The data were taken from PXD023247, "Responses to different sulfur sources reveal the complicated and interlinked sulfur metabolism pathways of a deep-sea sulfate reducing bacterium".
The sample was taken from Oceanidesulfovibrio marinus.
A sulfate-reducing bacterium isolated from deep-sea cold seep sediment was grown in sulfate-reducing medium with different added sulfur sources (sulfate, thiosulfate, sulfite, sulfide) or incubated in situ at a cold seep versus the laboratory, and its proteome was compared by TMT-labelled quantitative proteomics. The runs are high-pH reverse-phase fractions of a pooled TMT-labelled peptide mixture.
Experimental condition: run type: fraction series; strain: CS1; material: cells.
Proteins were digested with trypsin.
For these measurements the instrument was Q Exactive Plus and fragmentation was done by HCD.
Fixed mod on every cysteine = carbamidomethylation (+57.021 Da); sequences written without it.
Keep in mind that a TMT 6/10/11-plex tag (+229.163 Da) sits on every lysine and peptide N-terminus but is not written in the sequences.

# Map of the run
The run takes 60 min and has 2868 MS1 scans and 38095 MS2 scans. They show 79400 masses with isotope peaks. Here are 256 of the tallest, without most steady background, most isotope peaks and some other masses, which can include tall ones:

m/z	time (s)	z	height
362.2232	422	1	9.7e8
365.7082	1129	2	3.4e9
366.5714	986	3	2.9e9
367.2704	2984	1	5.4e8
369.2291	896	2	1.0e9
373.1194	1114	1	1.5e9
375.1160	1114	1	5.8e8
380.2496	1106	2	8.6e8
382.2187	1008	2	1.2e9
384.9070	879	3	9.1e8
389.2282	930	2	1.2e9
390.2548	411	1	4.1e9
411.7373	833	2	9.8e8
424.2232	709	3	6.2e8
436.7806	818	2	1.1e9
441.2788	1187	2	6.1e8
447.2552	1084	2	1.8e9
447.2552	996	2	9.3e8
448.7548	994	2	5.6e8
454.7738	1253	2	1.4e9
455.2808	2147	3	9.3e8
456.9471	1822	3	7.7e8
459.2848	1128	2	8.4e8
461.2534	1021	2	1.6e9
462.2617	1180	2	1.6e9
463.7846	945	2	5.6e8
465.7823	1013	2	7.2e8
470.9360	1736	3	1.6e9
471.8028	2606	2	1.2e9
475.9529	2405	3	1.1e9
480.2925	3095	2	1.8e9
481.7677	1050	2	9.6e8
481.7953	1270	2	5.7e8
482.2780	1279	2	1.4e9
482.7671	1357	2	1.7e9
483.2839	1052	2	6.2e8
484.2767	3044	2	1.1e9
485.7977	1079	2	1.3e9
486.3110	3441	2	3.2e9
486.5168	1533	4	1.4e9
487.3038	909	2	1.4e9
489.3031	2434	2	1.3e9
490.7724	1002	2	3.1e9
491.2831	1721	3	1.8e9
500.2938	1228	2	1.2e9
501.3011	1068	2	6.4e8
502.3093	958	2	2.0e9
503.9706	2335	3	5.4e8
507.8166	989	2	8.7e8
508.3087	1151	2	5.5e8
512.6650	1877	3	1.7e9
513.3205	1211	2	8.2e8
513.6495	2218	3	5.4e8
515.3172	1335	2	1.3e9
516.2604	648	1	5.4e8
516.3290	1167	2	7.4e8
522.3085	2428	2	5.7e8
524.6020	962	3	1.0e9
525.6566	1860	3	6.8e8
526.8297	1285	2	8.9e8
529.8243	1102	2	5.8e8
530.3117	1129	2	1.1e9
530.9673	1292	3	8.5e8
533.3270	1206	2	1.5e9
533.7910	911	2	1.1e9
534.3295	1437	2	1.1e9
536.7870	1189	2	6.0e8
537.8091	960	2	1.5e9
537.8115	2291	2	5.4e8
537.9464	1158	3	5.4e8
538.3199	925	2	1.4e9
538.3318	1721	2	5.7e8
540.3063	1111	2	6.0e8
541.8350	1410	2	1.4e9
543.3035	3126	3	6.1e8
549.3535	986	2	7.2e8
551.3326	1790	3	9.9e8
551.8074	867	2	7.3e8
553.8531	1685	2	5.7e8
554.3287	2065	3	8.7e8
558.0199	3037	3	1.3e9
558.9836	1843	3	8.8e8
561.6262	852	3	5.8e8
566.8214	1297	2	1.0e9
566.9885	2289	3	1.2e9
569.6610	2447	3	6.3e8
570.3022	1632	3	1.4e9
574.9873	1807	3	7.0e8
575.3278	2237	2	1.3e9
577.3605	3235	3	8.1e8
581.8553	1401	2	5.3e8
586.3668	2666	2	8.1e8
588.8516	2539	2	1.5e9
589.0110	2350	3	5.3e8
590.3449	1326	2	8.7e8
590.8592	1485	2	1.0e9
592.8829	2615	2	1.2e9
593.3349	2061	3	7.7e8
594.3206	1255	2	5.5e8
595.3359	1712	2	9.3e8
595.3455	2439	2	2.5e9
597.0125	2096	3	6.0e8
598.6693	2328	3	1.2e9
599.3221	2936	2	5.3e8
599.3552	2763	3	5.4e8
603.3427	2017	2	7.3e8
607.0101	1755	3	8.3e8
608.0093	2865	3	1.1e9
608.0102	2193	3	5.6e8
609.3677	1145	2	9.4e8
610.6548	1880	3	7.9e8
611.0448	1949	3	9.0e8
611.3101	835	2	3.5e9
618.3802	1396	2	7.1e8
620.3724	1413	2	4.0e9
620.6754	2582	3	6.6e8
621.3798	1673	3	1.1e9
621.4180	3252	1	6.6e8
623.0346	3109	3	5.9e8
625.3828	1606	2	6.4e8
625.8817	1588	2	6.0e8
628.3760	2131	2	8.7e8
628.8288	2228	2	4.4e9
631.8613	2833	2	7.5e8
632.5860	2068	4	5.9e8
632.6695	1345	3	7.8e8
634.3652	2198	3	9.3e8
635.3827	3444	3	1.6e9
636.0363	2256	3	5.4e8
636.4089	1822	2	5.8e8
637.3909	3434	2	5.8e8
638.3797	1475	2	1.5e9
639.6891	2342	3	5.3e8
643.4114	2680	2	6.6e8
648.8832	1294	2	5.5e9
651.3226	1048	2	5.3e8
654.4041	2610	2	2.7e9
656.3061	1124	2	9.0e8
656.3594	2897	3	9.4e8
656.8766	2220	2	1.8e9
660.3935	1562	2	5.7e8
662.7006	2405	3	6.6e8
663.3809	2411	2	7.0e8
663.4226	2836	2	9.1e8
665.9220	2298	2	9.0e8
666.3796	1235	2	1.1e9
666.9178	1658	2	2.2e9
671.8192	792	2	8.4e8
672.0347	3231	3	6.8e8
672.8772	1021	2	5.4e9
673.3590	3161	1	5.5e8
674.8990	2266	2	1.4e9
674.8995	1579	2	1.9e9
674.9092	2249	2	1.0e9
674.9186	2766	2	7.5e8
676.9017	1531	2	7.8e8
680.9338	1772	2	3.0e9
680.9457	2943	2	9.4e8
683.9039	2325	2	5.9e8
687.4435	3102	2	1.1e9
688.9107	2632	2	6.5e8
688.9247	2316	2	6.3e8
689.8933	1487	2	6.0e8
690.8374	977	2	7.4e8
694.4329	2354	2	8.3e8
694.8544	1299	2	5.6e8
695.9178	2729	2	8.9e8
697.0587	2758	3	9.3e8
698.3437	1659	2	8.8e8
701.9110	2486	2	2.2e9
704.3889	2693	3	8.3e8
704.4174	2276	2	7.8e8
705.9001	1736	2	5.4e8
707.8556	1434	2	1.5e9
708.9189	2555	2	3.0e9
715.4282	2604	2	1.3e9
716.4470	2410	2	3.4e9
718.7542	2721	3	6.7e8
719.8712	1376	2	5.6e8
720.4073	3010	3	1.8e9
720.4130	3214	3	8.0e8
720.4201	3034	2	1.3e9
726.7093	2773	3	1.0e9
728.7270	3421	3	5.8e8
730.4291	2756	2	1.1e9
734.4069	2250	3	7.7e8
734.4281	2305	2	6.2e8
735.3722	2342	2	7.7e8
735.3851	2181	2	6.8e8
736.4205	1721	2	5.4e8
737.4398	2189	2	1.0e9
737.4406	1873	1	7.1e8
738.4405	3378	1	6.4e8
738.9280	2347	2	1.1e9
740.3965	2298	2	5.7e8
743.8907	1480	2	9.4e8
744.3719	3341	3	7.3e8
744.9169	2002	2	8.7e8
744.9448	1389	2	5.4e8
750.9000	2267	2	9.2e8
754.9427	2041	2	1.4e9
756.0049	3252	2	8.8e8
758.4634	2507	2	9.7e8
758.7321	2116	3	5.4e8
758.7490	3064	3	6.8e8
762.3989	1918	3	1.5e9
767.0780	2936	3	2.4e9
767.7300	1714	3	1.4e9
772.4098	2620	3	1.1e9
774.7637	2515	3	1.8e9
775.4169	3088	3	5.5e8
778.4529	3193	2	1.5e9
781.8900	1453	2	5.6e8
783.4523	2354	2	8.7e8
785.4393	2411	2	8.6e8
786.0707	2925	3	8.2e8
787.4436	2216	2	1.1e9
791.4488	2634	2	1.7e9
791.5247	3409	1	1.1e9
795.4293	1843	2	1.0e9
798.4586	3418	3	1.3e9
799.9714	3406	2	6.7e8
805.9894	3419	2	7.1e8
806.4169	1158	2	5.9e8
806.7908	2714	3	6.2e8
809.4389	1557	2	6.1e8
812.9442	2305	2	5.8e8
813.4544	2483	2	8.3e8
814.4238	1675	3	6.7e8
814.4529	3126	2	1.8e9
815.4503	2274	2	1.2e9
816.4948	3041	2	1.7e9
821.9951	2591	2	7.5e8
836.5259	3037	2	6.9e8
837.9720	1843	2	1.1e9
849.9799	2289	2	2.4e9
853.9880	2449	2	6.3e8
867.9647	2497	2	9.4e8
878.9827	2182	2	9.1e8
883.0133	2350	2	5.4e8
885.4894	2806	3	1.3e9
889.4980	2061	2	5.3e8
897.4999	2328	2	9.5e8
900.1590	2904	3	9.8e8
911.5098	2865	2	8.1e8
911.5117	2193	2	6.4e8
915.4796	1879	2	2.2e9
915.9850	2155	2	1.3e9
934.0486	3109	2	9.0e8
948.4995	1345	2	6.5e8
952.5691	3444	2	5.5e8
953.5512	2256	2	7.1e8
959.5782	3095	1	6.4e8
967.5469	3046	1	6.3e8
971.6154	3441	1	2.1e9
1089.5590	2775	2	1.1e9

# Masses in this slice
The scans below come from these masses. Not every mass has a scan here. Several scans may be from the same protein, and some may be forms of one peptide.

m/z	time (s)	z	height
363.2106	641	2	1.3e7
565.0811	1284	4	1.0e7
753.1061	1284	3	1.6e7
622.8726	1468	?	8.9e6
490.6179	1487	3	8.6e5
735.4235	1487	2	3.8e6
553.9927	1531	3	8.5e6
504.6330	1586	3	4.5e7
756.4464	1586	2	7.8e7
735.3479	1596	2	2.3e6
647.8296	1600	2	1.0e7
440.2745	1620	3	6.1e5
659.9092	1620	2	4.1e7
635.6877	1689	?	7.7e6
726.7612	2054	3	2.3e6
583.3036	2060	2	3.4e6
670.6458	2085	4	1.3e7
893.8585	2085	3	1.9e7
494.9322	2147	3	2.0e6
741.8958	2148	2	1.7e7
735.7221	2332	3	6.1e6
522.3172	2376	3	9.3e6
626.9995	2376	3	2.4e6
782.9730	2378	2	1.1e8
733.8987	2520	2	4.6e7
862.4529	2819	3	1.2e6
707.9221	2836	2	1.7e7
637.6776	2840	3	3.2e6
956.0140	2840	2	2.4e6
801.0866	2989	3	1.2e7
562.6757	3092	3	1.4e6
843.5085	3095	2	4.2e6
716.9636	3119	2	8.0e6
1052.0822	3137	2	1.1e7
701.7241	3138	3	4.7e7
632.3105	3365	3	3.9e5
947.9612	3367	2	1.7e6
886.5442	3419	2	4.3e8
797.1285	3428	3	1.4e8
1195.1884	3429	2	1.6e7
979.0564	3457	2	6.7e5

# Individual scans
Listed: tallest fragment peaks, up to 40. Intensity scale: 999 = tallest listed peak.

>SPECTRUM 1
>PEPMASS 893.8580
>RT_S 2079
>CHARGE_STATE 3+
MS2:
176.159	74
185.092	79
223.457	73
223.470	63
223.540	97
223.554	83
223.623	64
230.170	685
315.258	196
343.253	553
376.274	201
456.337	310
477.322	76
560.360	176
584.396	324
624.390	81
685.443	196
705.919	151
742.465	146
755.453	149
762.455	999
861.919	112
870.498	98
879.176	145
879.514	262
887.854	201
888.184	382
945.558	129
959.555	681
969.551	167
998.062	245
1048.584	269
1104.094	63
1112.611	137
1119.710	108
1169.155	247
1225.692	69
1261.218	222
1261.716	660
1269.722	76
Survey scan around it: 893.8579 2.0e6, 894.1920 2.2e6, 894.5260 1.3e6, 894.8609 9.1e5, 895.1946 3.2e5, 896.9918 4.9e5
Fragment assignments: 376.274 is y1 +K; 477.322 is y2 +T; 762.455 is y5 +PST; 1119.710 is y6 +K; 560.360 is y6++; 624.390 is y7++ +Q; 705.919 is y8++ +Y; 755.453 is y9++ +V; 870.498 is y11++ +TE; 969.551 is y13++ +PT; 998.062 is y14++ +G; 1048.584 is y15++ +T; 1112.611 is y16++ +Q; 1169.155 is y17++ +L; 343.253 is b1 +I; 456.337 is b2 +L; 584.396 is b3 +Q; 685.443 is b4 +T; 742.465 is b5 +G; 1269.722 is b10; 959.555 is b13++ +YQK; 1104.094 is y16-NH3++; 315.258 is a1; 887.854 is precursor-H2O+++; 888.184 is precursor-NH3+++; 185.092 is int(PS); 230.170 is intact tag
Interpretation: ILQTGPTTEVYQKPSTTK (prob. 99%)
Source protein: ABC transporter (DQK91_16805, A0A6P1ZCE5)

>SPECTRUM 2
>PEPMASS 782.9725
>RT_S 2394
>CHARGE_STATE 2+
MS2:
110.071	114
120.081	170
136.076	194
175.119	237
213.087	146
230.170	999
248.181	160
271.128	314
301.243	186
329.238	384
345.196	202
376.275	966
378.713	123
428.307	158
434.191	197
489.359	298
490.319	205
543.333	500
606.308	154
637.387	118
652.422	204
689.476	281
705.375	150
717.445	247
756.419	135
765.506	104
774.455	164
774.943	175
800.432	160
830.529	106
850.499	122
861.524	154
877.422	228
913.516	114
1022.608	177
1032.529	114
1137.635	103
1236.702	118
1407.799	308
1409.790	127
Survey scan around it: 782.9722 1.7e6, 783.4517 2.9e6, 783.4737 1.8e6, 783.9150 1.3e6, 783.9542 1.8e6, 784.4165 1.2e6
Fragment assignments: 376.275 is y1 +K; 489.359 is y2 +L; 652.422 is y3 +Y; 765.506 is y4 +I; 1022.608 is y6 +QE; 1137.635 is y7 +D; 1236.702 is y8 +V; 329.238 is b1 +V; 428.307 is b2 +V; 543.333 is b3 +D; 800.432 is b5 +QE; 913.516 is b6 +I; 301.243 is a1; 774.455 is precursor-NH3++; 136.076 is immonium Y; 230.170 is intact tag
Interpretation: VVDQEIYLK (prob. 99%)
Source protein: ABC transporter (DQK91_16805, A0A6P1ZCE5)
Likely also present: DFNVGDTVIK [z=2] - 606.308 is b3; 689.476 is y4; 705.375 is b4; 861.524 is y6; 877.422 is b6

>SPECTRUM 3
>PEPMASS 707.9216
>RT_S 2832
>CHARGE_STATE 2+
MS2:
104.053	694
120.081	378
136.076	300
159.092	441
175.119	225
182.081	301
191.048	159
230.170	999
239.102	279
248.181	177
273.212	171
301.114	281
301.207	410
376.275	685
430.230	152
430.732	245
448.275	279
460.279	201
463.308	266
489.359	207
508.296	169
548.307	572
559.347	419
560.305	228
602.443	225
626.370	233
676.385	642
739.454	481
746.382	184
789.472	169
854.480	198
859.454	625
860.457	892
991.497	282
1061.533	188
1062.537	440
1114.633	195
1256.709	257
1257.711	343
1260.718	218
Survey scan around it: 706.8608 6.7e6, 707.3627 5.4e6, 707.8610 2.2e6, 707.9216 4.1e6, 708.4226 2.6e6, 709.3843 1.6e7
Fragment assignments: 376.275 is y1 +K; 463.308 is y2 +S; 626.370 is y3 +Y; 739.454 is y4 +L; 854.480 is y5 +D; 1114.633 is y7 +FL; 301.207 is b1 +A; 448.275 is b2 +F; 676.385 is b4 +LD; 789.472 is b5 +L; 273.212 is a1; 120.081 is immonium F; 136.076 is immonium Y; 230.170 is intact tag
Interpretation: AFLDLYSK (prob. 99%)
Source protein: Replicative DNA helicase (dnaB, A0A6M4XFF4)

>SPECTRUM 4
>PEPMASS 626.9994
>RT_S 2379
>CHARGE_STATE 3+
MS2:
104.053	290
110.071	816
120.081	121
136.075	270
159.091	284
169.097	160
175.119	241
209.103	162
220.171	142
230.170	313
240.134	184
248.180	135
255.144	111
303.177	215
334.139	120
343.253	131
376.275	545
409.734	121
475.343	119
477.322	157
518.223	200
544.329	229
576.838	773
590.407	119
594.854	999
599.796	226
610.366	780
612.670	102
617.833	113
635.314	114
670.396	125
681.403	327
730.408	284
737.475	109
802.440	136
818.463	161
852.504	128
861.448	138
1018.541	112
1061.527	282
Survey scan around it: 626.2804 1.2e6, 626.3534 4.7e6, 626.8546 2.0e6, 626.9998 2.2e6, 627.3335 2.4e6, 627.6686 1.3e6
Fragment assignments: 175.119 is y1 +R; 610.366 is y5; 681.403 is y6 +A; 818.463 is y7 +H; 409.734 is y7++; 1018.541 is y9 +AE; 544.329 is b3 +SLN; 730.408 is b4 +W; 861.448 is b5 +M; 1061.527 is b7 +AE; 599.796 is b8++ +H; 635.314 is b9++ +A; 255.144 is y2-NH3; 169.097 is int(AP); 209.103 is int(HA); 104.053 is immonium M; 110.071 is immonium H; 159.091 is immonium W; 230.170 is intact tag
Interpretation: SLNWMAEHAPQLPR (prob. 98%)
Source protein: Glycerophosphodiester phosphodiesterase (E8L03_02530, A0ABX6NCG4)

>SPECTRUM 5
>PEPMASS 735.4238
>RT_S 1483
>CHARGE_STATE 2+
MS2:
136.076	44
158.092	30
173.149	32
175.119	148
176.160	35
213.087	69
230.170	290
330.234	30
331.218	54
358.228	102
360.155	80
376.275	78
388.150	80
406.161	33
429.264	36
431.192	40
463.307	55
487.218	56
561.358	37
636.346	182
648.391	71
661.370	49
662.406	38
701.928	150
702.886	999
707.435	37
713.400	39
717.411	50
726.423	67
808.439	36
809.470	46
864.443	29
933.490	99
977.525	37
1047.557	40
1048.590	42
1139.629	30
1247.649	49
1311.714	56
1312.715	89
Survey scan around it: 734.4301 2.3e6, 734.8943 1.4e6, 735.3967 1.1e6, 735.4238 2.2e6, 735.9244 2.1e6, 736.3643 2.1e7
Fragment assignments: 376.275 is y1 +K; 463.307 is y2 +S; 662.406 is y4 +AQ; 809.470 is y5 +F; 1139.629 is y9; 331.218 is b1 +T; 661.370 is b5; 808.439 is b6 +F; 230.170 is intact tag
Interpretation: TSGSVFAQSK (prob. 90%)
Source protein: Replicative DNA helicase (dnaB, A0A6M4XFF4)

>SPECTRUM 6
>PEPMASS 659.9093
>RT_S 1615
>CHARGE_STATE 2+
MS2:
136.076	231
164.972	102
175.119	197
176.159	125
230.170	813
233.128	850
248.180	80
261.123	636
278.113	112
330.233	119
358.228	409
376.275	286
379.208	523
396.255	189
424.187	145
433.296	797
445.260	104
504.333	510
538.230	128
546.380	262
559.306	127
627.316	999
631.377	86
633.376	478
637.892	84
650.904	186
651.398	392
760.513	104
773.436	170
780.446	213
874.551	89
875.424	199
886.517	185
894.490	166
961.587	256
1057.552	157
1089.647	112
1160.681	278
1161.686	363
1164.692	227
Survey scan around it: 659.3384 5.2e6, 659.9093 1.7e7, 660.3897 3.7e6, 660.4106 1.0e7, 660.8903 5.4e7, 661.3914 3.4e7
Fragment assignments: 376.275 is y1 +K; 433.296 is y2 +G; 546.380 is y3 +L; 330.233 is y4++ +L; 760.513 is y5 +T; 874.551 is y6 +N; 961.587 is y7 +S; 358.228 is b1 +Q; 445.260 is b2 +S; 559.306 is b3 +N; 773.436 is b5 +TL; 886.517 is b6 +L; 650.904 is precursor-H2O++; 651.398 is precursor-NH3++; 230.170 is intact tag
Interpretation: QSNTLLGK (prob. 99%)
Source protein: Uncharacterized protein (E8L03_20200, A0ABX6NLI5)

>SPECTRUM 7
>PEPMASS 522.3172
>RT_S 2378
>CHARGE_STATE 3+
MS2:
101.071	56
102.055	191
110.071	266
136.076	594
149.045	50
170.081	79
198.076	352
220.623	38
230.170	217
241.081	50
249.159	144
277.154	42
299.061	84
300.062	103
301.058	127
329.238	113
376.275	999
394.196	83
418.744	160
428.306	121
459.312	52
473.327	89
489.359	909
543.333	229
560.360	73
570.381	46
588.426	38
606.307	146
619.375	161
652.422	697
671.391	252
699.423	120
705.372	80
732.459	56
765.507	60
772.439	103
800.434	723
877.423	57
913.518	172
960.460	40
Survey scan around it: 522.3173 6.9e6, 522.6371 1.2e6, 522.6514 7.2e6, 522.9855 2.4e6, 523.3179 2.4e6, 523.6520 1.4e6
Same neutral mass as scan 2, in a different charge state and at about the same time. The peaks in common include that scan's b2, b3, b5, b6, y1, y2, y3 and y4.
Fragment assignments: 376.275 is y1 +K; 489.359 is y2 +L; 652.422 is y3 +Y; 765.507 is y4 +I; 329.238 is b1 +V; 428.306 is b2 +V; 543.333 is b3 +D; 671.391 is b4 +Q; 800.434 is b5 +E; 913.518 is b6 +I; 772.439 is a5; 249.159 is int(IY-CO); 277.154 is int(IY); 101.071 is immonium Q; 102.055 is immonium E; 136.076 is immonium Y; 230.170 is intact tag
Interpretation: VVDQEIYLK (prob. 99%)
Source protein: ABC transporter (DQK91_16805, A0A6P1ZCE5)

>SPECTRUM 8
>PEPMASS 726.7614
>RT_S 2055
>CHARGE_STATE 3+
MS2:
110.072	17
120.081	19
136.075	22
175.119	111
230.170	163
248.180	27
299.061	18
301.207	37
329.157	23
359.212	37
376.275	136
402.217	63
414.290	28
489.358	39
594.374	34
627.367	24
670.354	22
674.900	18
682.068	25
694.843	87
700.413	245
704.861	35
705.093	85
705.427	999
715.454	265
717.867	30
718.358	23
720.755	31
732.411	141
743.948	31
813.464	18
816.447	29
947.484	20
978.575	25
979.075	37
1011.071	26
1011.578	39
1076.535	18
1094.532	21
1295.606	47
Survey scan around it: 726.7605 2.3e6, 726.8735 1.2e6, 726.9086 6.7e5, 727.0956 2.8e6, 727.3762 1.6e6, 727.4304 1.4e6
Fragment assignments: 376.275 is y1 +K; 489.358 is y2 +I; 715.454 is y4 +PE; 594.374 is y6++ +KD; 301.207 is b1 +A; 414.290 is b2 +L; 674.900 is b8++; 732.411 is b9++ +D; 705.427 is precursor-CH4SO+++; 720.755 is precursor-H2O+++; 230.170 is intact tag
Interpretation: ALSTM[+15.9949]LEKDPEIK (prob. 99%)
Source protein: Protein-glutamate methylesterase/protein-glutamine glutaminase (cheB, A0A6P1ZIT9)

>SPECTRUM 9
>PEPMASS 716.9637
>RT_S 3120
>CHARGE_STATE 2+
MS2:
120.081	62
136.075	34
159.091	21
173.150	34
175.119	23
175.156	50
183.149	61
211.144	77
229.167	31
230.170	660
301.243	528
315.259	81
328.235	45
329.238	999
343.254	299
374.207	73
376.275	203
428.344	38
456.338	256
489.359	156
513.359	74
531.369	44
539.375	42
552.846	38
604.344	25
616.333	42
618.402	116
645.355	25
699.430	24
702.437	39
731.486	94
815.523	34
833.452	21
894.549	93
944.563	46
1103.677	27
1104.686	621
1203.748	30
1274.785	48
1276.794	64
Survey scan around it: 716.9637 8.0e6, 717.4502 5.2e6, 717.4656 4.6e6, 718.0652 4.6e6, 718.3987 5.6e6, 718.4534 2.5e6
Fragment assignments: 376.275 is y1 +K; 489.359 is y2 +L; 618.402 is y3 +E; 731.486 is y4 +L; 894.549 is y5 +Y; 1104.686 is y7 +PL; 552.846 is y7++; 329.238 is b1 +V; 539.375 is b3 +PL; 702.437 is b4 +Y; 815.523 is b5 +L; 944.563 is b6 +E; 301.243 is a1; 183.149 is int(PL-CO); 211.144 is int(PL); 374.207 is int(PLY); 616.333 is int(PLYLE); 136.075 is immonium Y; 230.170 is intact tag
Interpretation: VPLYLELK (prob. 99%)
Source protein: Glycerophosphodiester phosphodiesterase (E8L03_02530, A0ABX6NCG4)

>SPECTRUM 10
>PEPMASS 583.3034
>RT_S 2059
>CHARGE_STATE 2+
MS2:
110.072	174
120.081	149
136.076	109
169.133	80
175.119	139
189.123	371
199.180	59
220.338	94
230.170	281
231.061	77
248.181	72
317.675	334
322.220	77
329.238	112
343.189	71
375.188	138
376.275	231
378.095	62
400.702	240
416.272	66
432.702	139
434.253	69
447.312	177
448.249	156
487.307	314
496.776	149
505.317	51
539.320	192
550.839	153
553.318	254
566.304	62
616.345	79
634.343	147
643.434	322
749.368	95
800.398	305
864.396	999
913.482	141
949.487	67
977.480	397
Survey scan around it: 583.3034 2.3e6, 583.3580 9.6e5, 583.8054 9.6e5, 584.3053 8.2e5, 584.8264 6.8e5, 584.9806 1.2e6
Fragment assignments: 189.123 is y2 +IG; 329.238 is b1 +V; 416.272 is b2 +S; 487.307 is b3 +A; 634.343 is b4 +M[+15.9949]; 749.368 is b5 +D; 864.396 is b6 +D; 977.480 is b7 +L; 800.398 is b6-CH4SO; 913.482 is b7-CH4SO; 949.487 is a7; 378.095 is int(M[+15.9949]DD); 230.170 is intact tag
Interpretation: VSAM[+15.9949]DDLIG (prob. 99%)
Source protein: MerR family transcriptional regulator (E8L03_00330, A0ABX6NA40)

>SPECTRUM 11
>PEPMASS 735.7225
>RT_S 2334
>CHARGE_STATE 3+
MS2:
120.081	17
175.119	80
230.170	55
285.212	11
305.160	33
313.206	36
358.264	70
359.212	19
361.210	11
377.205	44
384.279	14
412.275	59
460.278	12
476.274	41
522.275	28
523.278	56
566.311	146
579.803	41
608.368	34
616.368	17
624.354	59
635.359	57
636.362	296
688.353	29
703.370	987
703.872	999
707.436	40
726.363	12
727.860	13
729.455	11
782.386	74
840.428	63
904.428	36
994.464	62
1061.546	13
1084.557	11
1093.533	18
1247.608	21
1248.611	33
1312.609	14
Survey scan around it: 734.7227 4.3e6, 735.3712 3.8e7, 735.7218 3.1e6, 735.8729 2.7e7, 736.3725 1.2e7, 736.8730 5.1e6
Fragment assignments: 175.119 is y1 +R; 1061.546 is y10; 579.803 is y11++ +P; 616.368 is b3 +CLI; 729.455 is b4 +I; 522.275 is y10-H2O++; 230.170 is intact tag
Interpretation: CLIIGTCPPGPLGEAQHR (prob. 90%)
Source protein: Glycerophosphodiester phosphodiesterase (E8L03_02530, A0ABX6NCG4)

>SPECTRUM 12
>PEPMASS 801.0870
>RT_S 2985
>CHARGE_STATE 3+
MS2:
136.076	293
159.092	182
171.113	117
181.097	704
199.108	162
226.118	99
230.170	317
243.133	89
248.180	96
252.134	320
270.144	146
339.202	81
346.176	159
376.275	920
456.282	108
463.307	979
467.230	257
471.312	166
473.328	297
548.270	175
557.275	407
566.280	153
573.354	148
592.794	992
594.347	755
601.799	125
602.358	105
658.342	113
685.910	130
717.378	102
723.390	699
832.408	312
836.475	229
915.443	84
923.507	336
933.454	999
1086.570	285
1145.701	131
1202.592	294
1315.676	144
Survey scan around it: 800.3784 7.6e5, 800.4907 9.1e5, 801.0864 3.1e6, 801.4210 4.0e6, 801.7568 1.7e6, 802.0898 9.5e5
Fragment assignments: 376.275 is y1 +K; 463.307 is y2 +S; 594.347 is y3 +M; 723.390 is y4 +E; 836.475 is y5 +L; 923.507 is y6 +S; 1086.570 is y7 +Y; 471.312 is b3 +AAV; 602.358 is b4 +M; 717.378 is b5 +D; 832.408 is b6 +D; 933.454 is b7 +T; 1202.592 is b10 +PTA; 1315.676 is b11 +I; 915.443 is b7-H2O; 171.113 is int(AV); 181.097 is int(TP-H2O); 199.108 is int(TP); 243.133 is int(LE); 252.134 is int(PTA-H2O); 270.144 is int(PTA); 136.076 is immonium Y; 230.170 is intact tag
Interpretation: AAVMDDTPTAIYSLEMSK (prob. 99%)
Source protein: Replicative DNA helicase (dnaB, A0A6M4XFF4)

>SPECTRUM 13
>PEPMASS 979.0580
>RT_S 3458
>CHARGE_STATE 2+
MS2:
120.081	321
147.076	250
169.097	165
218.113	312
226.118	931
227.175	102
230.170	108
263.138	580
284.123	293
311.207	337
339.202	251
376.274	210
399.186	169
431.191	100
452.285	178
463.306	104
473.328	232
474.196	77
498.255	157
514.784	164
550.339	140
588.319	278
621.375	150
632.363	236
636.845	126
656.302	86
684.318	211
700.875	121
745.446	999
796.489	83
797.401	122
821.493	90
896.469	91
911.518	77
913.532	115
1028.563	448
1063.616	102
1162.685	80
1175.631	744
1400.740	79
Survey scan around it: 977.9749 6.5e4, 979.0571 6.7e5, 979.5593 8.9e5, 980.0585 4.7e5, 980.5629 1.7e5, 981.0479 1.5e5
Fragment assignments: 147.076 is y1 +Q; 218.113 is y2 +A; 632.363 is b4; 745.446 is b5 +L; 913.532 is b7 +PA; 1028.563 is b8 +D; 1175.631 is b9 +F; 1400.740 is b12 +PAG; 226.118 is int(PAG); 284.123 is int(PAD); 339.202 is int(PAGI); 431.191 is int(PADF); 452.285 is int(PAGIL); 120.081 is immonium F; 230.170 is intact tag
Interpretation: MLSALPADFPAGILIAQ (prob. 99%)
Source protein: Protein-glutamate methylesterase/protein-glutamine glutaminase (cheB, A0A6P1ZIT9)

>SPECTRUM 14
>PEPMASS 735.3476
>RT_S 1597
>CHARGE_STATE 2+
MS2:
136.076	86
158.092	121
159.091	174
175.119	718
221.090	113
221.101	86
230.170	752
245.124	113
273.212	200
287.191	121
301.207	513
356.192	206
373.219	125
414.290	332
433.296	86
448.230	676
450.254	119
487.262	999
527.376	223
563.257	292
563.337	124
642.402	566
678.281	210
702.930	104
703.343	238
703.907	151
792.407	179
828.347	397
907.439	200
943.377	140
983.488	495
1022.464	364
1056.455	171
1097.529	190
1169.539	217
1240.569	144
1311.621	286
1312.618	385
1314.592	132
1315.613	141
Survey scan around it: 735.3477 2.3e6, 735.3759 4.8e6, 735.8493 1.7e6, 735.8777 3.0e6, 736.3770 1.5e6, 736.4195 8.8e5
Fragment assignments: 175.119 is y1 +R; 448.230 is y3 +WS; 563.257 is y4 +D; 678.281 is y5 +D; 287.191 is b1 +G; 450.254 is b2 +Y; 563.337 is b3 +I; 792.407 is b5 +ND; 907.439 is b6 +D; 1022.464 is b7 +D; 158.092 is y1-NH3; 245.124 is y2-NH3; 136.076 is immonium Y; 159.091 is immonium W; 230.170 is intact tag
Interpretation: GYINDDDWSR (prob. 99%)
Source protein: Replicative DNA helicase (dnaB, A0A6M4XFF4)

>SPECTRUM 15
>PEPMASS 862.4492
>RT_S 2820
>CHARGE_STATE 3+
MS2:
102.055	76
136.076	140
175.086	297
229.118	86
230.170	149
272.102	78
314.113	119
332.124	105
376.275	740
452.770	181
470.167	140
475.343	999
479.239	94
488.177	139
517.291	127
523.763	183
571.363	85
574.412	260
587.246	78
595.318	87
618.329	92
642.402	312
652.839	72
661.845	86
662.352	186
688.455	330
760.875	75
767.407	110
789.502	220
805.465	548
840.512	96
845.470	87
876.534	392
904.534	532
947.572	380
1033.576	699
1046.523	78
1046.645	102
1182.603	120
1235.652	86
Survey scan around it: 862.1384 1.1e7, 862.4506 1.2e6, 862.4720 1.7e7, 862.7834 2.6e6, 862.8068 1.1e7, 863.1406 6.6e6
Fragment assignments: 1182.603 is y11; 662.352 is b4; 1046.523 is b8; 102.055 is immonium E; 230.170 is intact tag
Interpretation: TTTEPSEALMLGGNIIVMHEGR (prob. 60%)
Source protein: ABC transporter (DQK91_16805, A0A6P1ZCE5), if the peptide is right

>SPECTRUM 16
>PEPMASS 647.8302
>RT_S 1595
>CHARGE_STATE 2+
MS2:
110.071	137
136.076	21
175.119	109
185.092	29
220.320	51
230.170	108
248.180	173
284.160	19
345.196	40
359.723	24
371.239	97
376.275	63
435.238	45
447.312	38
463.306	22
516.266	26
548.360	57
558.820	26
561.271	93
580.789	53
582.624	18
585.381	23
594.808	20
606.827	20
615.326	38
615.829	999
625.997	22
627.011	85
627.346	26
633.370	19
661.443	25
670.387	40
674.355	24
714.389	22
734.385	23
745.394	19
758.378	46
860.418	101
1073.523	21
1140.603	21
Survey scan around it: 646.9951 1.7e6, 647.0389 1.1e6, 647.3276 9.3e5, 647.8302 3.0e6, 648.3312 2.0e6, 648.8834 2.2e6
Fragment assignments: 175.119 is y1 +R; 435.238 is y3 +M[+15.9949]L; 734.385 is y6 +LAD; 345.196 is b1 +D; 561.271 is b3 +TD; 674.355 is b4 +L; 745.394 is b5 +A; 860.418 is b6 +D; 371.239 is y3-CH4SO; 670.387 is y6-CH4SO; 615.829 is precursor-CH4SO++; 230.170 is intact tag
Interpretation: DTDLADM[+15.9949]LR (prob. 99%)
Source protein: MerR family transcriptional regulator (E8L03_00330, A0ABX6NA40)

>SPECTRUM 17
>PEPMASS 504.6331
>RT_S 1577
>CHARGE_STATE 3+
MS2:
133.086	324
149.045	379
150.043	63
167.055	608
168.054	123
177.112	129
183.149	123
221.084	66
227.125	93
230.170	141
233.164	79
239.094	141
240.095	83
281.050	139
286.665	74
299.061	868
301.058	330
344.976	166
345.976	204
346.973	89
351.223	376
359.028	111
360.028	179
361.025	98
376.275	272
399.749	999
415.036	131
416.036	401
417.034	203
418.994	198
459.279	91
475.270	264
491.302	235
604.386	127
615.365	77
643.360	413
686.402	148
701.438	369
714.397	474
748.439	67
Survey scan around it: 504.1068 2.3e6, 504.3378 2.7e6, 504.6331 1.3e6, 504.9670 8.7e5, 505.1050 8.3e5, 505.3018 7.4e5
Fragment assignments: 376.275 is y1 +K; 491.302 is y2 +D; 604.386 is y3 +I; 701.438 is y4 +P; 351.223 is y4++; 399.749 is y5++ +P; 475.270 is b3 +SSA; 643.360 is b5 +PA; 714.397 is b6 +A; 615.365 is a5; 686.402 is a6; 230.170 is intact tag
Interpretation: SSAPAAPPIDK (prob. 99%)
Source protein: MerR family transcriptional regulator (E8L03_00330, A0ABX6NA40)

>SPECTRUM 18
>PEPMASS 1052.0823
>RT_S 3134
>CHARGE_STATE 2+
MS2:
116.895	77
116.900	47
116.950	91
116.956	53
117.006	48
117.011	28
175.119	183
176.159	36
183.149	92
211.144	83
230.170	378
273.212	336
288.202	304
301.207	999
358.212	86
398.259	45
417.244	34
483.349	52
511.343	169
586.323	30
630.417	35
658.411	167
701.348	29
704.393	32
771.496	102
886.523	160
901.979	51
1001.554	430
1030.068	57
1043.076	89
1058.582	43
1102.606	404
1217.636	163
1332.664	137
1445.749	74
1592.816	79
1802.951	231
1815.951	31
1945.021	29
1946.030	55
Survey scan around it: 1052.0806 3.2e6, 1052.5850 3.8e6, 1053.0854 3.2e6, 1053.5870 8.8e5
Fragment assignments: 175.119 is y1 +R; 288.202 is y2 +I; 417.244 is y3 +E; 704.393 is y6 +STV; 1217.636 is y11; 1332.664 is y12 +D; 1445.749 is y13 +I; 1592.816 is y14 +F; 1802.951 is y16 +PI; 901.979 is y16++; 301.207 is b1 +A; 398.259 is b2 +P; 511.343 is b3 +I; 658.411 is b4 +F; 771.496 is b5 +I; 886.523 is b6 +D; 1001.554 is b7 +D; 1102.606 is b8 +T; 1815.951 is b15; 273.212 is a1; 483.349 is a3; 630.417 is a4; 1043.076 is precursor-H2O++; 183.149 is int(PI-CO); 211.144 is int(PI); 358.212 is int(PIF); 586.323 is int(PIFID); 701.348 is int(PIFIDD); 230.170 is intact tag
Interpretation: APIFIDDTPSLSTVEIR (prob. 99%)
Source protein: Replicative DNA helicase (dnaB, A0A6M4XFF4)

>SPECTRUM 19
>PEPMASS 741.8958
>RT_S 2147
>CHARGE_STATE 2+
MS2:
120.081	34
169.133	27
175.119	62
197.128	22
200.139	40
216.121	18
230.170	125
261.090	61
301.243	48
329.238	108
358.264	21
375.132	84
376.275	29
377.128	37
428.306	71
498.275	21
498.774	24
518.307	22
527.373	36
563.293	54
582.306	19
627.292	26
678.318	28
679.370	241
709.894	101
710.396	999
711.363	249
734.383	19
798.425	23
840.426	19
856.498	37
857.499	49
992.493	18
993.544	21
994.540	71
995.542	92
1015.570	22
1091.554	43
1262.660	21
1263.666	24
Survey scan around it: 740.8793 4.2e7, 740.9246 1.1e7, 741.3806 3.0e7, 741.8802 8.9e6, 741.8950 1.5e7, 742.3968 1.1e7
Fragment assignments: 175.119 is y1 +R; 627.292 is y5; 329.238 is b1 +V; 428.306 is b2 +V; 527.373 is b3 +V; 856.498 is b6 +VDD; 563.293 is y5-CH4SO; 678.318 is y6-CH4SO; 301.243 is a1; 709.894 is precursor-CH4SO++; 120.081 is immonium F; 230.170 is intact tag
Interpretation: VVVVDDSAFM[+15.9949]R (prob. 90%)
Source protein: Protein-glutamate methylesterase/protein-glutamine glutaminase (cheB, A0A6P1ZIT9)

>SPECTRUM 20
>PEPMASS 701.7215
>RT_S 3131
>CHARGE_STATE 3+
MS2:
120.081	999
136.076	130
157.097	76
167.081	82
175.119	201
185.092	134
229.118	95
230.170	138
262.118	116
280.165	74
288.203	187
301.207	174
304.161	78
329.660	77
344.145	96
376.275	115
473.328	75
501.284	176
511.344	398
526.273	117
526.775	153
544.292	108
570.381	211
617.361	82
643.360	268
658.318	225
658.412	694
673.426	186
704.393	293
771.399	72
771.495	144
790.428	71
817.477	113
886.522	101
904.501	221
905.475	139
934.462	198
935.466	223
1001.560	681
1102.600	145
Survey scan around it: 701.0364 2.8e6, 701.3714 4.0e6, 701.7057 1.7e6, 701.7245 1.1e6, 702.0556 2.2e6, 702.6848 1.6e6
Same neutral mass as scan 18, in a different charge state and at about the same time. The peaks in common include scan 18's b3, b4, b5, b6, b8, y1, y2 and y6.
Fragment assignments: 175.119 is y1 +R; 288.203 is y2 +I; 617.361 is y5 +TVE; 704.393 is y6 +S; 817.477 is y7 +L; 904.501 is y8 +S; 501.284 is y9++ +P; 301.207 is b1 +A; 511.344 is b3 +PI; 658.412 is b4 +F; 771.495 is b5 +I; 886.522 is b6 +D; 1102.600 is b8 +DT; 658.318 is y12-NH3++; 157.097 is int(PS-CO); 167.081 is int(PS-H2O); 185.092 is int(PS); 229.118 is int(ID); 344.145 is int(IDD); 120.081 is immonium F; 230.170 is intact tag
Interpretation: APIFIDDTPSLSTVEIR (prob. 99%)
Source protein: Replicative DNA helicase (dnaB, A0A6M4XFF4)

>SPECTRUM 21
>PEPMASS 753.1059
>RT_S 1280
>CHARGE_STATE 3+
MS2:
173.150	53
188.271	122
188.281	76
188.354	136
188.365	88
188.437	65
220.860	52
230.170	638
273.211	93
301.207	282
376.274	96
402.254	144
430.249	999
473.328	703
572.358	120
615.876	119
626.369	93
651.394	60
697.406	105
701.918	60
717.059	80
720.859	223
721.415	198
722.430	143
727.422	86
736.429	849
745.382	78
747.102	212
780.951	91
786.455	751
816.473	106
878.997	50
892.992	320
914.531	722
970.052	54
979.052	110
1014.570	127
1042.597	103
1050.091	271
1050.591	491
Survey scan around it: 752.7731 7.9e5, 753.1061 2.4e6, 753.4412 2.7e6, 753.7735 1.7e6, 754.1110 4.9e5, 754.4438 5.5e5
Fragment assignments: 376.274 is y1 +K; 473.328 is y2 +P; 786.455 is y5 +PSE; 572.358 is y6++ +K; 615.876 is y7++ +S; 651.394 is y8++ +A; 701.918 is y9++ +T; 780.951 is y11++ +GT; 816.473 is y12++ +A; 914.531 is y14++ +PV; 979.052 is y15++ +E; 301.207 is b1 +A; 430.249 is b2 +E; 626.369 is b4 +PV; 697.406 is b5 +A; 736.429 is b11++; 892.992 is b14++ +PSE; 970.052 is y15-H2O++; 727.422 is b11-H2O++; 273.211 is a1; 402.254 is a2; 747.102 is precursor-H2O+++; 230.170 is intact tag
Interpretation: AEPVAGTTASKPSEPK (prob. 99%)
Source protein: MerR family transcriptional regulator (E8L03_00330, A0ABX6NA40)

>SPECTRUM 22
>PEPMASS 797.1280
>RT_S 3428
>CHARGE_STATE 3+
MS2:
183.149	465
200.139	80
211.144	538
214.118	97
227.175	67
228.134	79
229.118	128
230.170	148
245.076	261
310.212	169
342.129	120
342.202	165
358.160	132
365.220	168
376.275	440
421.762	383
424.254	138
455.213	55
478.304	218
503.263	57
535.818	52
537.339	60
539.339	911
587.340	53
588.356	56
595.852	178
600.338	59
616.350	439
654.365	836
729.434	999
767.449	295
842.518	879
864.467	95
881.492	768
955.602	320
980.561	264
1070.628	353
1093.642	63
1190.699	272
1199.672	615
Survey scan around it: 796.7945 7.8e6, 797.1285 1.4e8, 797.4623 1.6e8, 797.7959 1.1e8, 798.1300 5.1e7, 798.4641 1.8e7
Fragment assignments: 376.275 is y1 +K; 539.339 is y2 +Y; 654.365 is y3 +D; 767.449 is y4 +L; 881.492 is y5 +N; 980.561 is y6 +V; 1093.642 is y7 +L; 1190.699 is y8 +P; 595.852 is y8++; 503.263 is b3 +DTG; 616.350 is b4 +L; 729.434 is b5 +L; 842.518 is b6 +L; 955.602 is b7 +L; 1070.628 is b8 +D; 1199.672 is b9 +E; 864.467 is y5-NH3; 587.340 is y8-NH3++; 588.356 is a4; 183.149 is int(PL-CO); 200.139 is int(NL-CO); 211.144 is int(PL); 214.118 is int(VN); 227.175 is int(LL); 228.134 is int(NL); 229.118 is int(LD); 245.076 is int(DE); 310.212 is int(PLV); 342.129 is int(DEP); 342.202 is int(LLD); 358.160 is int(LDE); 424.254 is int(PLVN); 455.213 is int(LDEP); 537.339 is int(PLVNL); 230.170 is intact tag
Interpretation: DTGLLLLDEPLVNLDYK (prob. 99%)
Source protein: ABC transporter (DQK91_16805, A0A6P1ZCE5)

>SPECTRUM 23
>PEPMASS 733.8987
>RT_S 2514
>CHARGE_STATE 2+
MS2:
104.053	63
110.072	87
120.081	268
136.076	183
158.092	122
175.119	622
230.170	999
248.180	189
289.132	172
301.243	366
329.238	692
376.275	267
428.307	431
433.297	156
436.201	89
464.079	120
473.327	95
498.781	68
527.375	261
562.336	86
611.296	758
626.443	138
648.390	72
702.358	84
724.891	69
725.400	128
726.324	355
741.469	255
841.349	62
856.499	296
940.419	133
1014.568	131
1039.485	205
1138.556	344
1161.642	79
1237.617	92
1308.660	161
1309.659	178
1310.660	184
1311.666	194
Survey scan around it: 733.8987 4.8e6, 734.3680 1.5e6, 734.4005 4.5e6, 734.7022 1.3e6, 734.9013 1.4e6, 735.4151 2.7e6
Relative to scan 19, the neutral mass is about 15.99 Da lighter. Shared peaks include that scan's b1, b2, b3, b6 and y1. Moved by the same mass: scan 19's y5 to 611.296.
Fragment assignments: 175.119 is y1 +R; 611.296 is y5; 726.324 is y6 +D; 841.349 is y7 +D; 940.419 is y8 +V; 1039.485 is y9 +V; 1138.556 is y10 +V; 329.238 is b1 +V; 428.307 is b2 +V; 527.375 is b3 +V; 626.443 is b4 +V; 741.469 is b5 +D; 856.499 is b6 +D; 1014.568 is b8 +SA; 1161.642 is b9 +F; 158.092 is y1-NH3; 289.132 is y2-NH3; 436.201 is y3-NH3; 301.243 is a1; 724.891 is precursor-H2O++; 104.053 is immonium M; 120.081 is immonium F; 230.170 is intact tag
Interpretation: VVVVDDSAFMR (prob. 99%)
Source protein: Protein-glutamate methylesterase/protein-glutamine glutaminase (cheB, A0A6P1ZIT9)

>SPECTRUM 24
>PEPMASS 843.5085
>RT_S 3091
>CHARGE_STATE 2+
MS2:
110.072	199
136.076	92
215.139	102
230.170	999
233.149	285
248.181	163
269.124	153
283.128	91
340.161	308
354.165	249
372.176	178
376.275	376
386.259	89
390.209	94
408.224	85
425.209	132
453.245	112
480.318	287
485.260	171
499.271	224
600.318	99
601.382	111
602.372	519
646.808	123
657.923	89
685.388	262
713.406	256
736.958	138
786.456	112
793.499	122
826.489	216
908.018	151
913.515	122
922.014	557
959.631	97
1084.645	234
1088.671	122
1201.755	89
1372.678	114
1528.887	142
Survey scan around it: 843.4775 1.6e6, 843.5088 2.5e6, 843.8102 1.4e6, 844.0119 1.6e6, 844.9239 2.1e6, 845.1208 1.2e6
Fragment assignments: 376.275 is y1 +K; 602.372 is y3 +EP; 1088.671 is y5 +KE; 1084.645 is b6; 713.406 is y4-H2O; 230.170 is intact tag
Interpretation: AEPAKEEPK (prob. 85%)
Source protein: MerR family transcriptional regulator (E8L03_00330, A0ABX6NA40)

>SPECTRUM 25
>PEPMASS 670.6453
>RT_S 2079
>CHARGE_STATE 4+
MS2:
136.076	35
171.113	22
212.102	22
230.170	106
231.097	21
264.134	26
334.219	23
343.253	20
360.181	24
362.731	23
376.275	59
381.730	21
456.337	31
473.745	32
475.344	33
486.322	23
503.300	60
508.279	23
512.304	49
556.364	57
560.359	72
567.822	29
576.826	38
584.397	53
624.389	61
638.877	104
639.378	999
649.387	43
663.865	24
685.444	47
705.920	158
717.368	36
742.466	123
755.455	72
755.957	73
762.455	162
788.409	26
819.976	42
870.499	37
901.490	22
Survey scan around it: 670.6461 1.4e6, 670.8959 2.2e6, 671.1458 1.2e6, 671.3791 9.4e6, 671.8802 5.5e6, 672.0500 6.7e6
Same neutral mass as scan 1, at another charge and at about the same time. Shared peaks include scan 1's b5, y1, y5, y6++, y7++, y8++, y9++ and y11++.
Fragment assignments: 376.275 is y1 +K; 762.455 is y5; 381.730 is y5++; 560.359 is y6++ +K; 624.389 is y7++ +Q; 705.920 is y8++ +Y; 755.455 is y9++ +V; 819.976 is y10++ +E; 870.499 is y11++ +T; 343.253 is b1 +I; 456.337 is b2 +L; 584.397 is b3 +Q; 685.444 is b4 +T; 742.466 is b5 +G; 649.387 is int(YQK); 136.076 is immonium Y; 230.170 is intact tag; 755.957 is y9++ isotope
Interpretation: ILQTGPTTEVYQKPSTTK (prob. 99%)
Source protein: ABC transporter (DQK91_16805, A0A6P1ZCE5)

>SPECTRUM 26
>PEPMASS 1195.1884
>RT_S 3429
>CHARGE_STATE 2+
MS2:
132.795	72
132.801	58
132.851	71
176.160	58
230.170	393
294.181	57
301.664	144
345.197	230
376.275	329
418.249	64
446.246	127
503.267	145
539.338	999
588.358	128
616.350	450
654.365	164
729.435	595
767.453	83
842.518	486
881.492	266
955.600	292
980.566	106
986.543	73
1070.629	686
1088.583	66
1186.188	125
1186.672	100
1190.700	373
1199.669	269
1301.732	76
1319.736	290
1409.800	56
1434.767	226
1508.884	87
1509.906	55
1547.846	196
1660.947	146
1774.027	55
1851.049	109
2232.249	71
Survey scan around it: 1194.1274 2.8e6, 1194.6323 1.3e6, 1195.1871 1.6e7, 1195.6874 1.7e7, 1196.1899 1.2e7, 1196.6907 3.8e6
Same neutral mass as scan 22, at another charge and at about the same time. Recurring here: that scan's b9, y1, y2, y3, y4, y5, y6 and y8.
Fragment assignments: 376.275 is y1 +K; 539.338 is y2 +Y; 654.365 is y3 +D; 767.453 is y4 +L; 881.492 is y5 +N; 980.566 is y6 +V; 1190.700 is y8 +PL; 1319.736 is y9 +E; 1434.767 is y10 +D; 1547.846 is y11 +L; 1660.947 is y12 +L; 1774.027 is y13 +L; 345.197 is b1 +D; 446.246 is b2 +T; 503.267 is b3 +G; 616.350 is b4 +L; 729.435 is b5 +L; 842.518 is b6 +L; 955.600 is b7 +L; 1070.629 is b8 +D; 1199.669 is b9 +E; 1409.800 is b11 +PL; 1508.884 is b12 +V; 1851.049 is b15 +NLD; 1301.732 is y9-H2O; 418.249 is a2; 588.358 is a4; 1186.188 is precursor-H2O++; 1186.672 is precursor-NH3++; 230.170 is intact tag
Interpretation: DTGLLLLDEPLVNLDYK (prob. 99%)
Source protein: ABC transporter (DQK91_16805, A0A6P1ZCE5)

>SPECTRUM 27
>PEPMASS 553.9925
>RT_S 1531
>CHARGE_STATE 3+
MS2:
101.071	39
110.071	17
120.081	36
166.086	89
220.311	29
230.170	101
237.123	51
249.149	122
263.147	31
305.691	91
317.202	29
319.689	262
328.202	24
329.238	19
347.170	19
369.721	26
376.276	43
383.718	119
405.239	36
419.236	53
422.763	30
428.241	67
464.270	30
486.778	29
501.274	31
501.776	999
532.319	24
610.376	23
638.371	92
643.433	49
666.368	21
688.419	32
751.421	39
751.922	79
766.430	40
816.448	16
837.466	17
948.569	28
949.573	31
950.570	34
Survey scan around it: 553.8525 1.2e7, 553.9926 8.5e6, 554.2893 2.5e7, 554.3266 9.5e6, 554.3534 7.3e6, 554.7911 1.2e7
Fragment assignments: 376.276 is y1 +K; 688.419 is y4 +PTN; 422.763 is y5++ +R; 666.368 is y10++; 329.238 is b1 +V; 816.448 is b6; 486.778 is b7++ +R; 230.170 is intact tag
Interpretation: VMAGLDRPTNK (prob. 90%)
Source protein: ABC transporter (DQK91_16805, A0A6P1ZCE5)

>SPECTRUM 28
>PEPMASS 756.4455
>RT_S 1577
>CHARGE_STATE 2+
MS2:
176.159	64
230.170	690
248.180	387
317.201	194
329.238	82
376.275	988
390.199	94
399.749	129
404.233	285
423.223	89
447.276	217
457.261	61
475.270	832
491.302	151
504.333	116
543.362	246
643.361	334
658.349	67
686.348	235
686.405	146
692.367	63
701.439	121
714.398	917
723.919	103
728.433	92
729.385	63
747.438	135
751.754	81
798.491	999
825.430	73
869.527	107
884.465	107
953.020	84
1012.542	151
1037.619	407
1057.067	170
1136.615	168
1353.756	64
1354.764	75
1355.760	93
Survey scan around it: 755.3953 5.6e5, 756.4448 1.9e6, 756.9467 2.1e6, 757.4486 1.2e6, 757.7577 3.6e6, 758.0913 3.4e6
The same neutral mass as scan 17, in a different charge state and at about the same time. The peaks in common include that scan's b3, b5, b6, y1, y2, y4 and y5++.
Fragment assignments: 376.275 is y1 +K; 491.302 is y2 +D; 701.439 is y4 +PI; 798.491 is y5 +P; 399.749 is y5++; 869.527 is y6 +A; 1037.619 is y8 +PA; 317.201 is b1 +S; 404.233 is b2 +S; 475.270 is b3 +A; 643.361 is b5 +PA; 714.398 is b6 +A; 1136.615 is b10; 457.261 is b3-H2O; 447.276 is a3; 686.405 is a6; 747.438 is precursor-H2O++; 423.223 is int(PPID); 230.170 is intact tag
Interpretation: SSAPAAPPIDK (prob. 99%)
Source protein: MerR family transcriptional regulator (E8L03_00330, A0ABX6NA40)

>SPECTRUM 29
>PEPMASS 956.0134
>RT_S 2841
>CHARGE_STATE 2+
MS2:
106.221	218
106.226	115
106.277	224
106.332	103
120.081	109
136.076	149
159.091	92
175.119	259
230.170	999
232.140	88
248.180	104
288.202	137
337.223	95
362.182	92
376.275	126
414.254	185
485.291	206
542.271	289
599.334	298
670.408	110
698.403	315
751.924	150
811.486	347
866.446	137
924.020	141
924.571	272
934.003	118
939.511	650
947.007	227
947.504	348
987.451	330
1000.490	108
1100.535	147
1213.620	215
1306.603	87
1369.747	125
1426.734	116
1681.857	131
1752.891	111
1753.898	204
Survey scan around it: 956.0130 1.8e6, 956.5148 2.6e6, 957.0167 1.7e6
Fragment assignments: 175.119 is y1 +R; 232.140 is y2 +G; 542.271 is y4 +YF; 987.451 is y9; 1100.535 is y10 +I; 1213.620 is y11 +L; 1426.734 is y13 +NV; 414.254 is b2 +PS; 485.291 is b3 +A; 599.334 is b4 +N; 698.403 is b5 +V; 811.486 is b6 +L; 924.571 is b7 +I; 1369.747 is b12; 362.182 is y3-NH3; 670.408 is a5; 947.007 is precursor-H2O++; 947.504 is precursor-NH3++; 120.081 is immonium F; 136.076 is immonium Y; 230.170 is intact tag
Interpretation: PSANVLIGSTAEYFGR (prob. 99%)
Source protein: Protein-glutamate methylesterase/protein-glutamine glutaminase (cheB, A0A6P1ZIT9)

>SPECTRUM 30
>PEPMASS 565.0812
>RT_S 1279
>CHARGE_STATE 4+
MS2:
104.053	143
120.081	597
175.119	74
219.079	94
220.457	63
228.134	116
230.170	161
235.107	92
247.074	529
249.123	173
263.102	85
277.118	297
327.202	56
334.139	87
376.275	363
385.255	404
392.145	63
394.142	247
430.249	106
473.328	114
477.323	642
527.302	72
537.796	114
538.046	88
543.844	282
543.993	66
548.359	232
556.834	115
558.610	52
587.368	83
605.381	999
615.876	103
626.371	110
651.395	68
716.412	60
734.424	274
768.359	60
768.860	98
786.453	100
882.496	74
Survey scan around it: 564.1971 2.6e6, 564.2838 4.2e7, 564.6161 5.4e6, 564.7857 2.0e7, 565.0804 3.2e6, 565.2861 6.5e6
Same neutral mass as scan 21, in a different charge state and at about the same time. Shared peaks include scan 21's b2, b4, y1, y2, y5, y7++ and y8++.
Fragment assignments: 376.275 is y1 +K; 473.328 is y2 +P; 786.453 is y5 +PSE; 615.876 is y7++ +SK; 651.395 is y8++ +A; 430.249 is b2 +AE; 527.302 is b3 +P; 626.371 is b4 +V; 230.170 is intact tag
Interpretation: AEPVAGTTASKPSEPK (prob. 90%)
Source protein: MerR family transcriptional regulator (E8L03_00330, A0ABX6NA40)

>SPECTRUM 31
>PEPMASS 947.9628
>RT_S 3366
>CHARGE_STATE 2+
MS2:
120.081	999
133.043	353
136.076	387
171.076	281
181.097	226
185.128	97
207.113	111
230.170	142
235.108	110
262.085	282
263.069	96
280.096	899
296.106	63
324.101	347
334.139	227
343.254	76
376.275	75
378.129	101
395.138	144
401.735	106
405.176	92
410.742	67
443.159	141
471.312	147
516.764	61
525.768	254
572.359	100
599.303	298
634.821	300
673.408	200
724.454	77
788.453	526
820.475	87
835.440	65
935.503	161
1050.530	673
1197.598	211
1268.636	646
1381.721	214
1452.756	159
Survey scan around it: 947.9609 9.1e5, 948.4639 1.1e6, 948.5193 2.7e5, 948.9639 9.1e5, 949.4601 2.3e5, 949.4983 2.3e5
Fragment assignments: 280.096 is y2 +CT; 443.159 is y3 +Y; 343.254 is b1 +L; 471.312 is b2 +Q; 572.359 is b3 +T; 673.408 is b4 +T; 820.475 is b5 +F; 935.503 is b6 +D; 1050.530 is b7 +D; 1197.598 is b8 +F; 1268.636 is b9 +A; 1381.721 is b10 +I; 1452.756 is b11 +A; 262.085 is y2-H2O; 185.128 is int(AI); 207.113 is int(AY-CO); 235.108 is int(AY); 296.106 is int(YC-CO); 324.101 is int(YC); 334.139 is int(DFA); 378.129 is int(FDD); 395.138 is int(AYC); 120.081 is immonium F; 133.043 is immonium C(cam); 136.076 is immonium Y; 230.170 is intact tag
Interpretation: LQTTFDDFAIAYCT (prob. 99%)
Source protein: Uncharacterized protein (E8L03_20200, A0ABX6NLI5)

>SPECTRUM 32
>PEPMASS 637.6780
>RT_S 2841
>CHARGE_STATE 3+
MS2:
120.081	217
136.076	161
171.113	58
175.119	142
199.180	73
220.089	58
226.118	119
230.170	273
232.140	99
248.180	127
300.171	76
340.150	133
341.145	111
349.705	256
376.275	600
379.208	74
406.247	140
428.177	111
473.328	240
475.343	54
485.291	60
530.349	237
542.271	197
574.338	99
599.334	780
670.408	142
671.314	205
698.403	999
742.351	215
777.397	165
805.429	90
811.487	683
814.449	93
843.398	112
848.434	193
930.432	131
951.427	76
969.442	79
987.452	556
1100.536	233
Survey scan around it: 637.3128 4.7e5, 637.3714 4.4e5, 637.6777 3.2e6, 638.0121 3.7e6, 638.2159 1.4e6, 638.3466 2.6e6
The same neutral mass as scan 29, in a different charge state and at about the same time. The peaks in common include scan 29's b4, b5, b6, y1, y2, y4, y9 and y10.
Fragment assignments: 175.119 is y1 +R; 232.140 is y2 +G; 379.208 is y3 +F; 542.271 is y4 +Y; 671.314 is y5 +E; 742.351 is y6 +A; 843.398 is y7 +T; 930.432 is y8 +S; 987.452 is y9 +G; 1100.536 is y10 +I; 485.291 is b3 +PSA; 599.334 is b4 +N; 698.403 is b5 +V; 811.487 is b6 +L; 969.442 is y9-H2O; 670.408 is a5; 171.113 is int(IG); 120.081 is immonium F; 136.076 is immonium Y; 230.170 is intact tag
Interpretation: PSANVLIGSTAEYFGR (prob. 99%)
Source protein: Protein-glutamate methylesterase/protein-glutamine glutaminase (cheB, A0A6P1ZIT9)

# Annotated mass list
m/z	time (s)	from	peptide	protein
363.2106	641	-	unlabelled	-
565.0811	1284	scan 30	AEPVAGTTASKPSEPK	MerR family transcriptional regulator (A0ABX6NA40)
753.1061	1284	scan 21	AEPVAGTTASKPSEPK	MerR family transcriptional regulator (A0ABX6NA40)
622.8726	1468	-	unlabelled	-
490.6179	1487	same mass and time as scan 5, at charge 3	TSGSVFAQSK	dnaB
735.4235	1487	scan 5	TSGSVFAQSK	dnaB
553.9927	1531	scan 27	VMAGLDRPTNK	ABC transporter (A0A6P1ZCE5)
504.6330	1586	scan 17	SSAPAAPPIDK	MerR family transcriptional regulator (A0ABX6NA40)
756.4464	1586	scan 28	SSAPAAPPIDK	MerR family transcriptional regulator (A0ABX6NA40)
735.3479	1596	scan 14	GYINDDDWSR	dnaB
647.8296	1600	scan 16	DTDLADM[+15.9949]LR	MerR family transcriptional regulator (A0ABX6NA40)
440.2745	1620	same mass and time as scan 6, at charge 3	QSNTLLGK	Uncharacterized protein (A0ABX6NLI5)
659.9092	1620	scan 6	QSNTLLGK	Uncharacterized protein (A0ABX6NLI5)
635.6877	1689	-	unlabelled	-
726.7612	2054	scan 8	ALSTM[+15.9949]LEKDPEIK	cheB
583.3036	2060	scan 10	VSAM[+15.9949]DDLIG	MerR family transcriptional regulator (A0ABX6NA40)
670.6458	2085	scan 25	ILQTGPTTEVYQKPSTTK	ABC transporter (A0A6P1ZCE5)
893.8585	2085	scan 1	ILQTGPTTEVYQKPSTTK	ABC transporter (A0A6P1ZCE5)
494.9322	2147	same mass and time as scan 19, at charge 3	VVVVDDSAFM[+15.9949]R	cheB
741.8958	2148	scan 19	VVVVDDSAFM[+15.9949]R	cheB
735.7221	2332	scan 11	CLIIGTCPPGPLGEAQHR	Glycerophosphodiester phosphodiesterase (A0ABX6NCG4)
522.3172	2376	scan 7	VVDQEIYLK	ABC transporter (A0A6P1ZCE5)
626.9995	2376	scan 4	SLNWMAEHAPQLPR	Glycerophosphodiester phosphodiesterase (A0ABX6NCG4)
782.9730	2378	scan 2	VVDQEIYLK	ABC transporter (A0A6P1ZCE5)
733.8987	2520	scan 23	VVVVDDSAFMR	cheB
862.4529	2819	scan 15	TTTEPSEALMLGGNIIVMHEGR (uncertain)	ABC transporter (A0A6P1ZCE5), if the peptide is right
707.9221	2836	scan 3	AFLDLYSK	dnaB
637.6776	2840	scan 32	PSANVLIGSTAEYFGR	cheB
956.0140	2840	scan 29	PSANVLIGSTAEYFGR	cheB
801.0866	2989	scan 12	AAVMDDTPTAIYSLEMSK	dnaB
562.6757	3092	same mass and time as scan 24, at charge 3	AEPAKEEPK	MerR family transcriptional regulator (A0ABX6NA40)
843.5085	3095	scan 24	AEPAKEEPK	MerR family transcriptional regulator (A0ABX6NA40)
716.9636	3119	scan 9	VPLYLELK	Glycerophosphodiester phosphodiesterase (A0ABX6NCG4)
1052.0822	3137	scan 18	APIFIDDTPSLSTVEIR	dnaB
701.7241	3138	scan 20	APIFIDDTPSLSTVEIR	dnaB
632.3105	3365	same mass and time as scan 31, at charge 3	LQTTFDDFAIAYCT	Uncharacterized protein (A0ABX6NLI5)
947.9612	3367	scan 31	LQTTFDDFAIAYCT	Uncharacterized protein (A0ABX6NLI5)
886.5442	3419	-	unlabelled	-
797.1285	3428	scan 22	DTGLLLLDEPLVNLDYK	ABC transporter (A0A6P1ZCE5)
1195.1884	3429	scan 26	DTGLLLLDEPLVNLDYK	ABC transporter (A0A6P1ZCE5)
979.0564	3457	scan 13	MLSALPADFPAGILIAQ	cheB

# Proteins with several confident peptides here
- Scans 1, 2, 7, 22, 25, 26 and 27: 4 peptides of ABC transporter (DQK91_16805, A0A6P1ZCE5). These scans cover residues 11-19, 47-57, 149-165 and 210-227 of its 358 residues. Scan 15 may belong here too.
- Scans 3, 5, 12, 14, 18 and 20: 5 peptides of Replicative DNA helicase (dnaB, A0A6M4XFF4). These scans cover residues 75-82, 175-184, 248-265, 287-296 and 307-323 of its 477 residues.
- Scans 4, 9 and 11: 3 peptides of Glycerophosphodiester phosphodiesterase (E8L03_02530, A0ABX6NCG4). These scans cover residues 109-116 and 148-179 of its 243 residues.
- Scans 6 and 31: 2 peptides of Uncharacterized protein (E8L03_20200, A0ABX6NLI5). These scans cover residues 32-39 and 265-278 of its 278 residues.
- Scans 8, 13, 19, 23, 29 and 32: 4 peptides of Protein-glutamate methylesterase/protein-glutamine glutaminase (cheB, A0A6P1ZIT9). These scans cover residues 10-20, 22-34, 188-204 and 273-288 of its 359 residues.
- Scans 10, 16, 17, 21, 24, 28 and 30: 5 peptides of MerR family transcriptional regulator (E8L03_00330, A0ABX6NA40). These scans cover residues 88-96, 187-197, 349-364, 442-450 and 1217-1225 of its 1225 residues.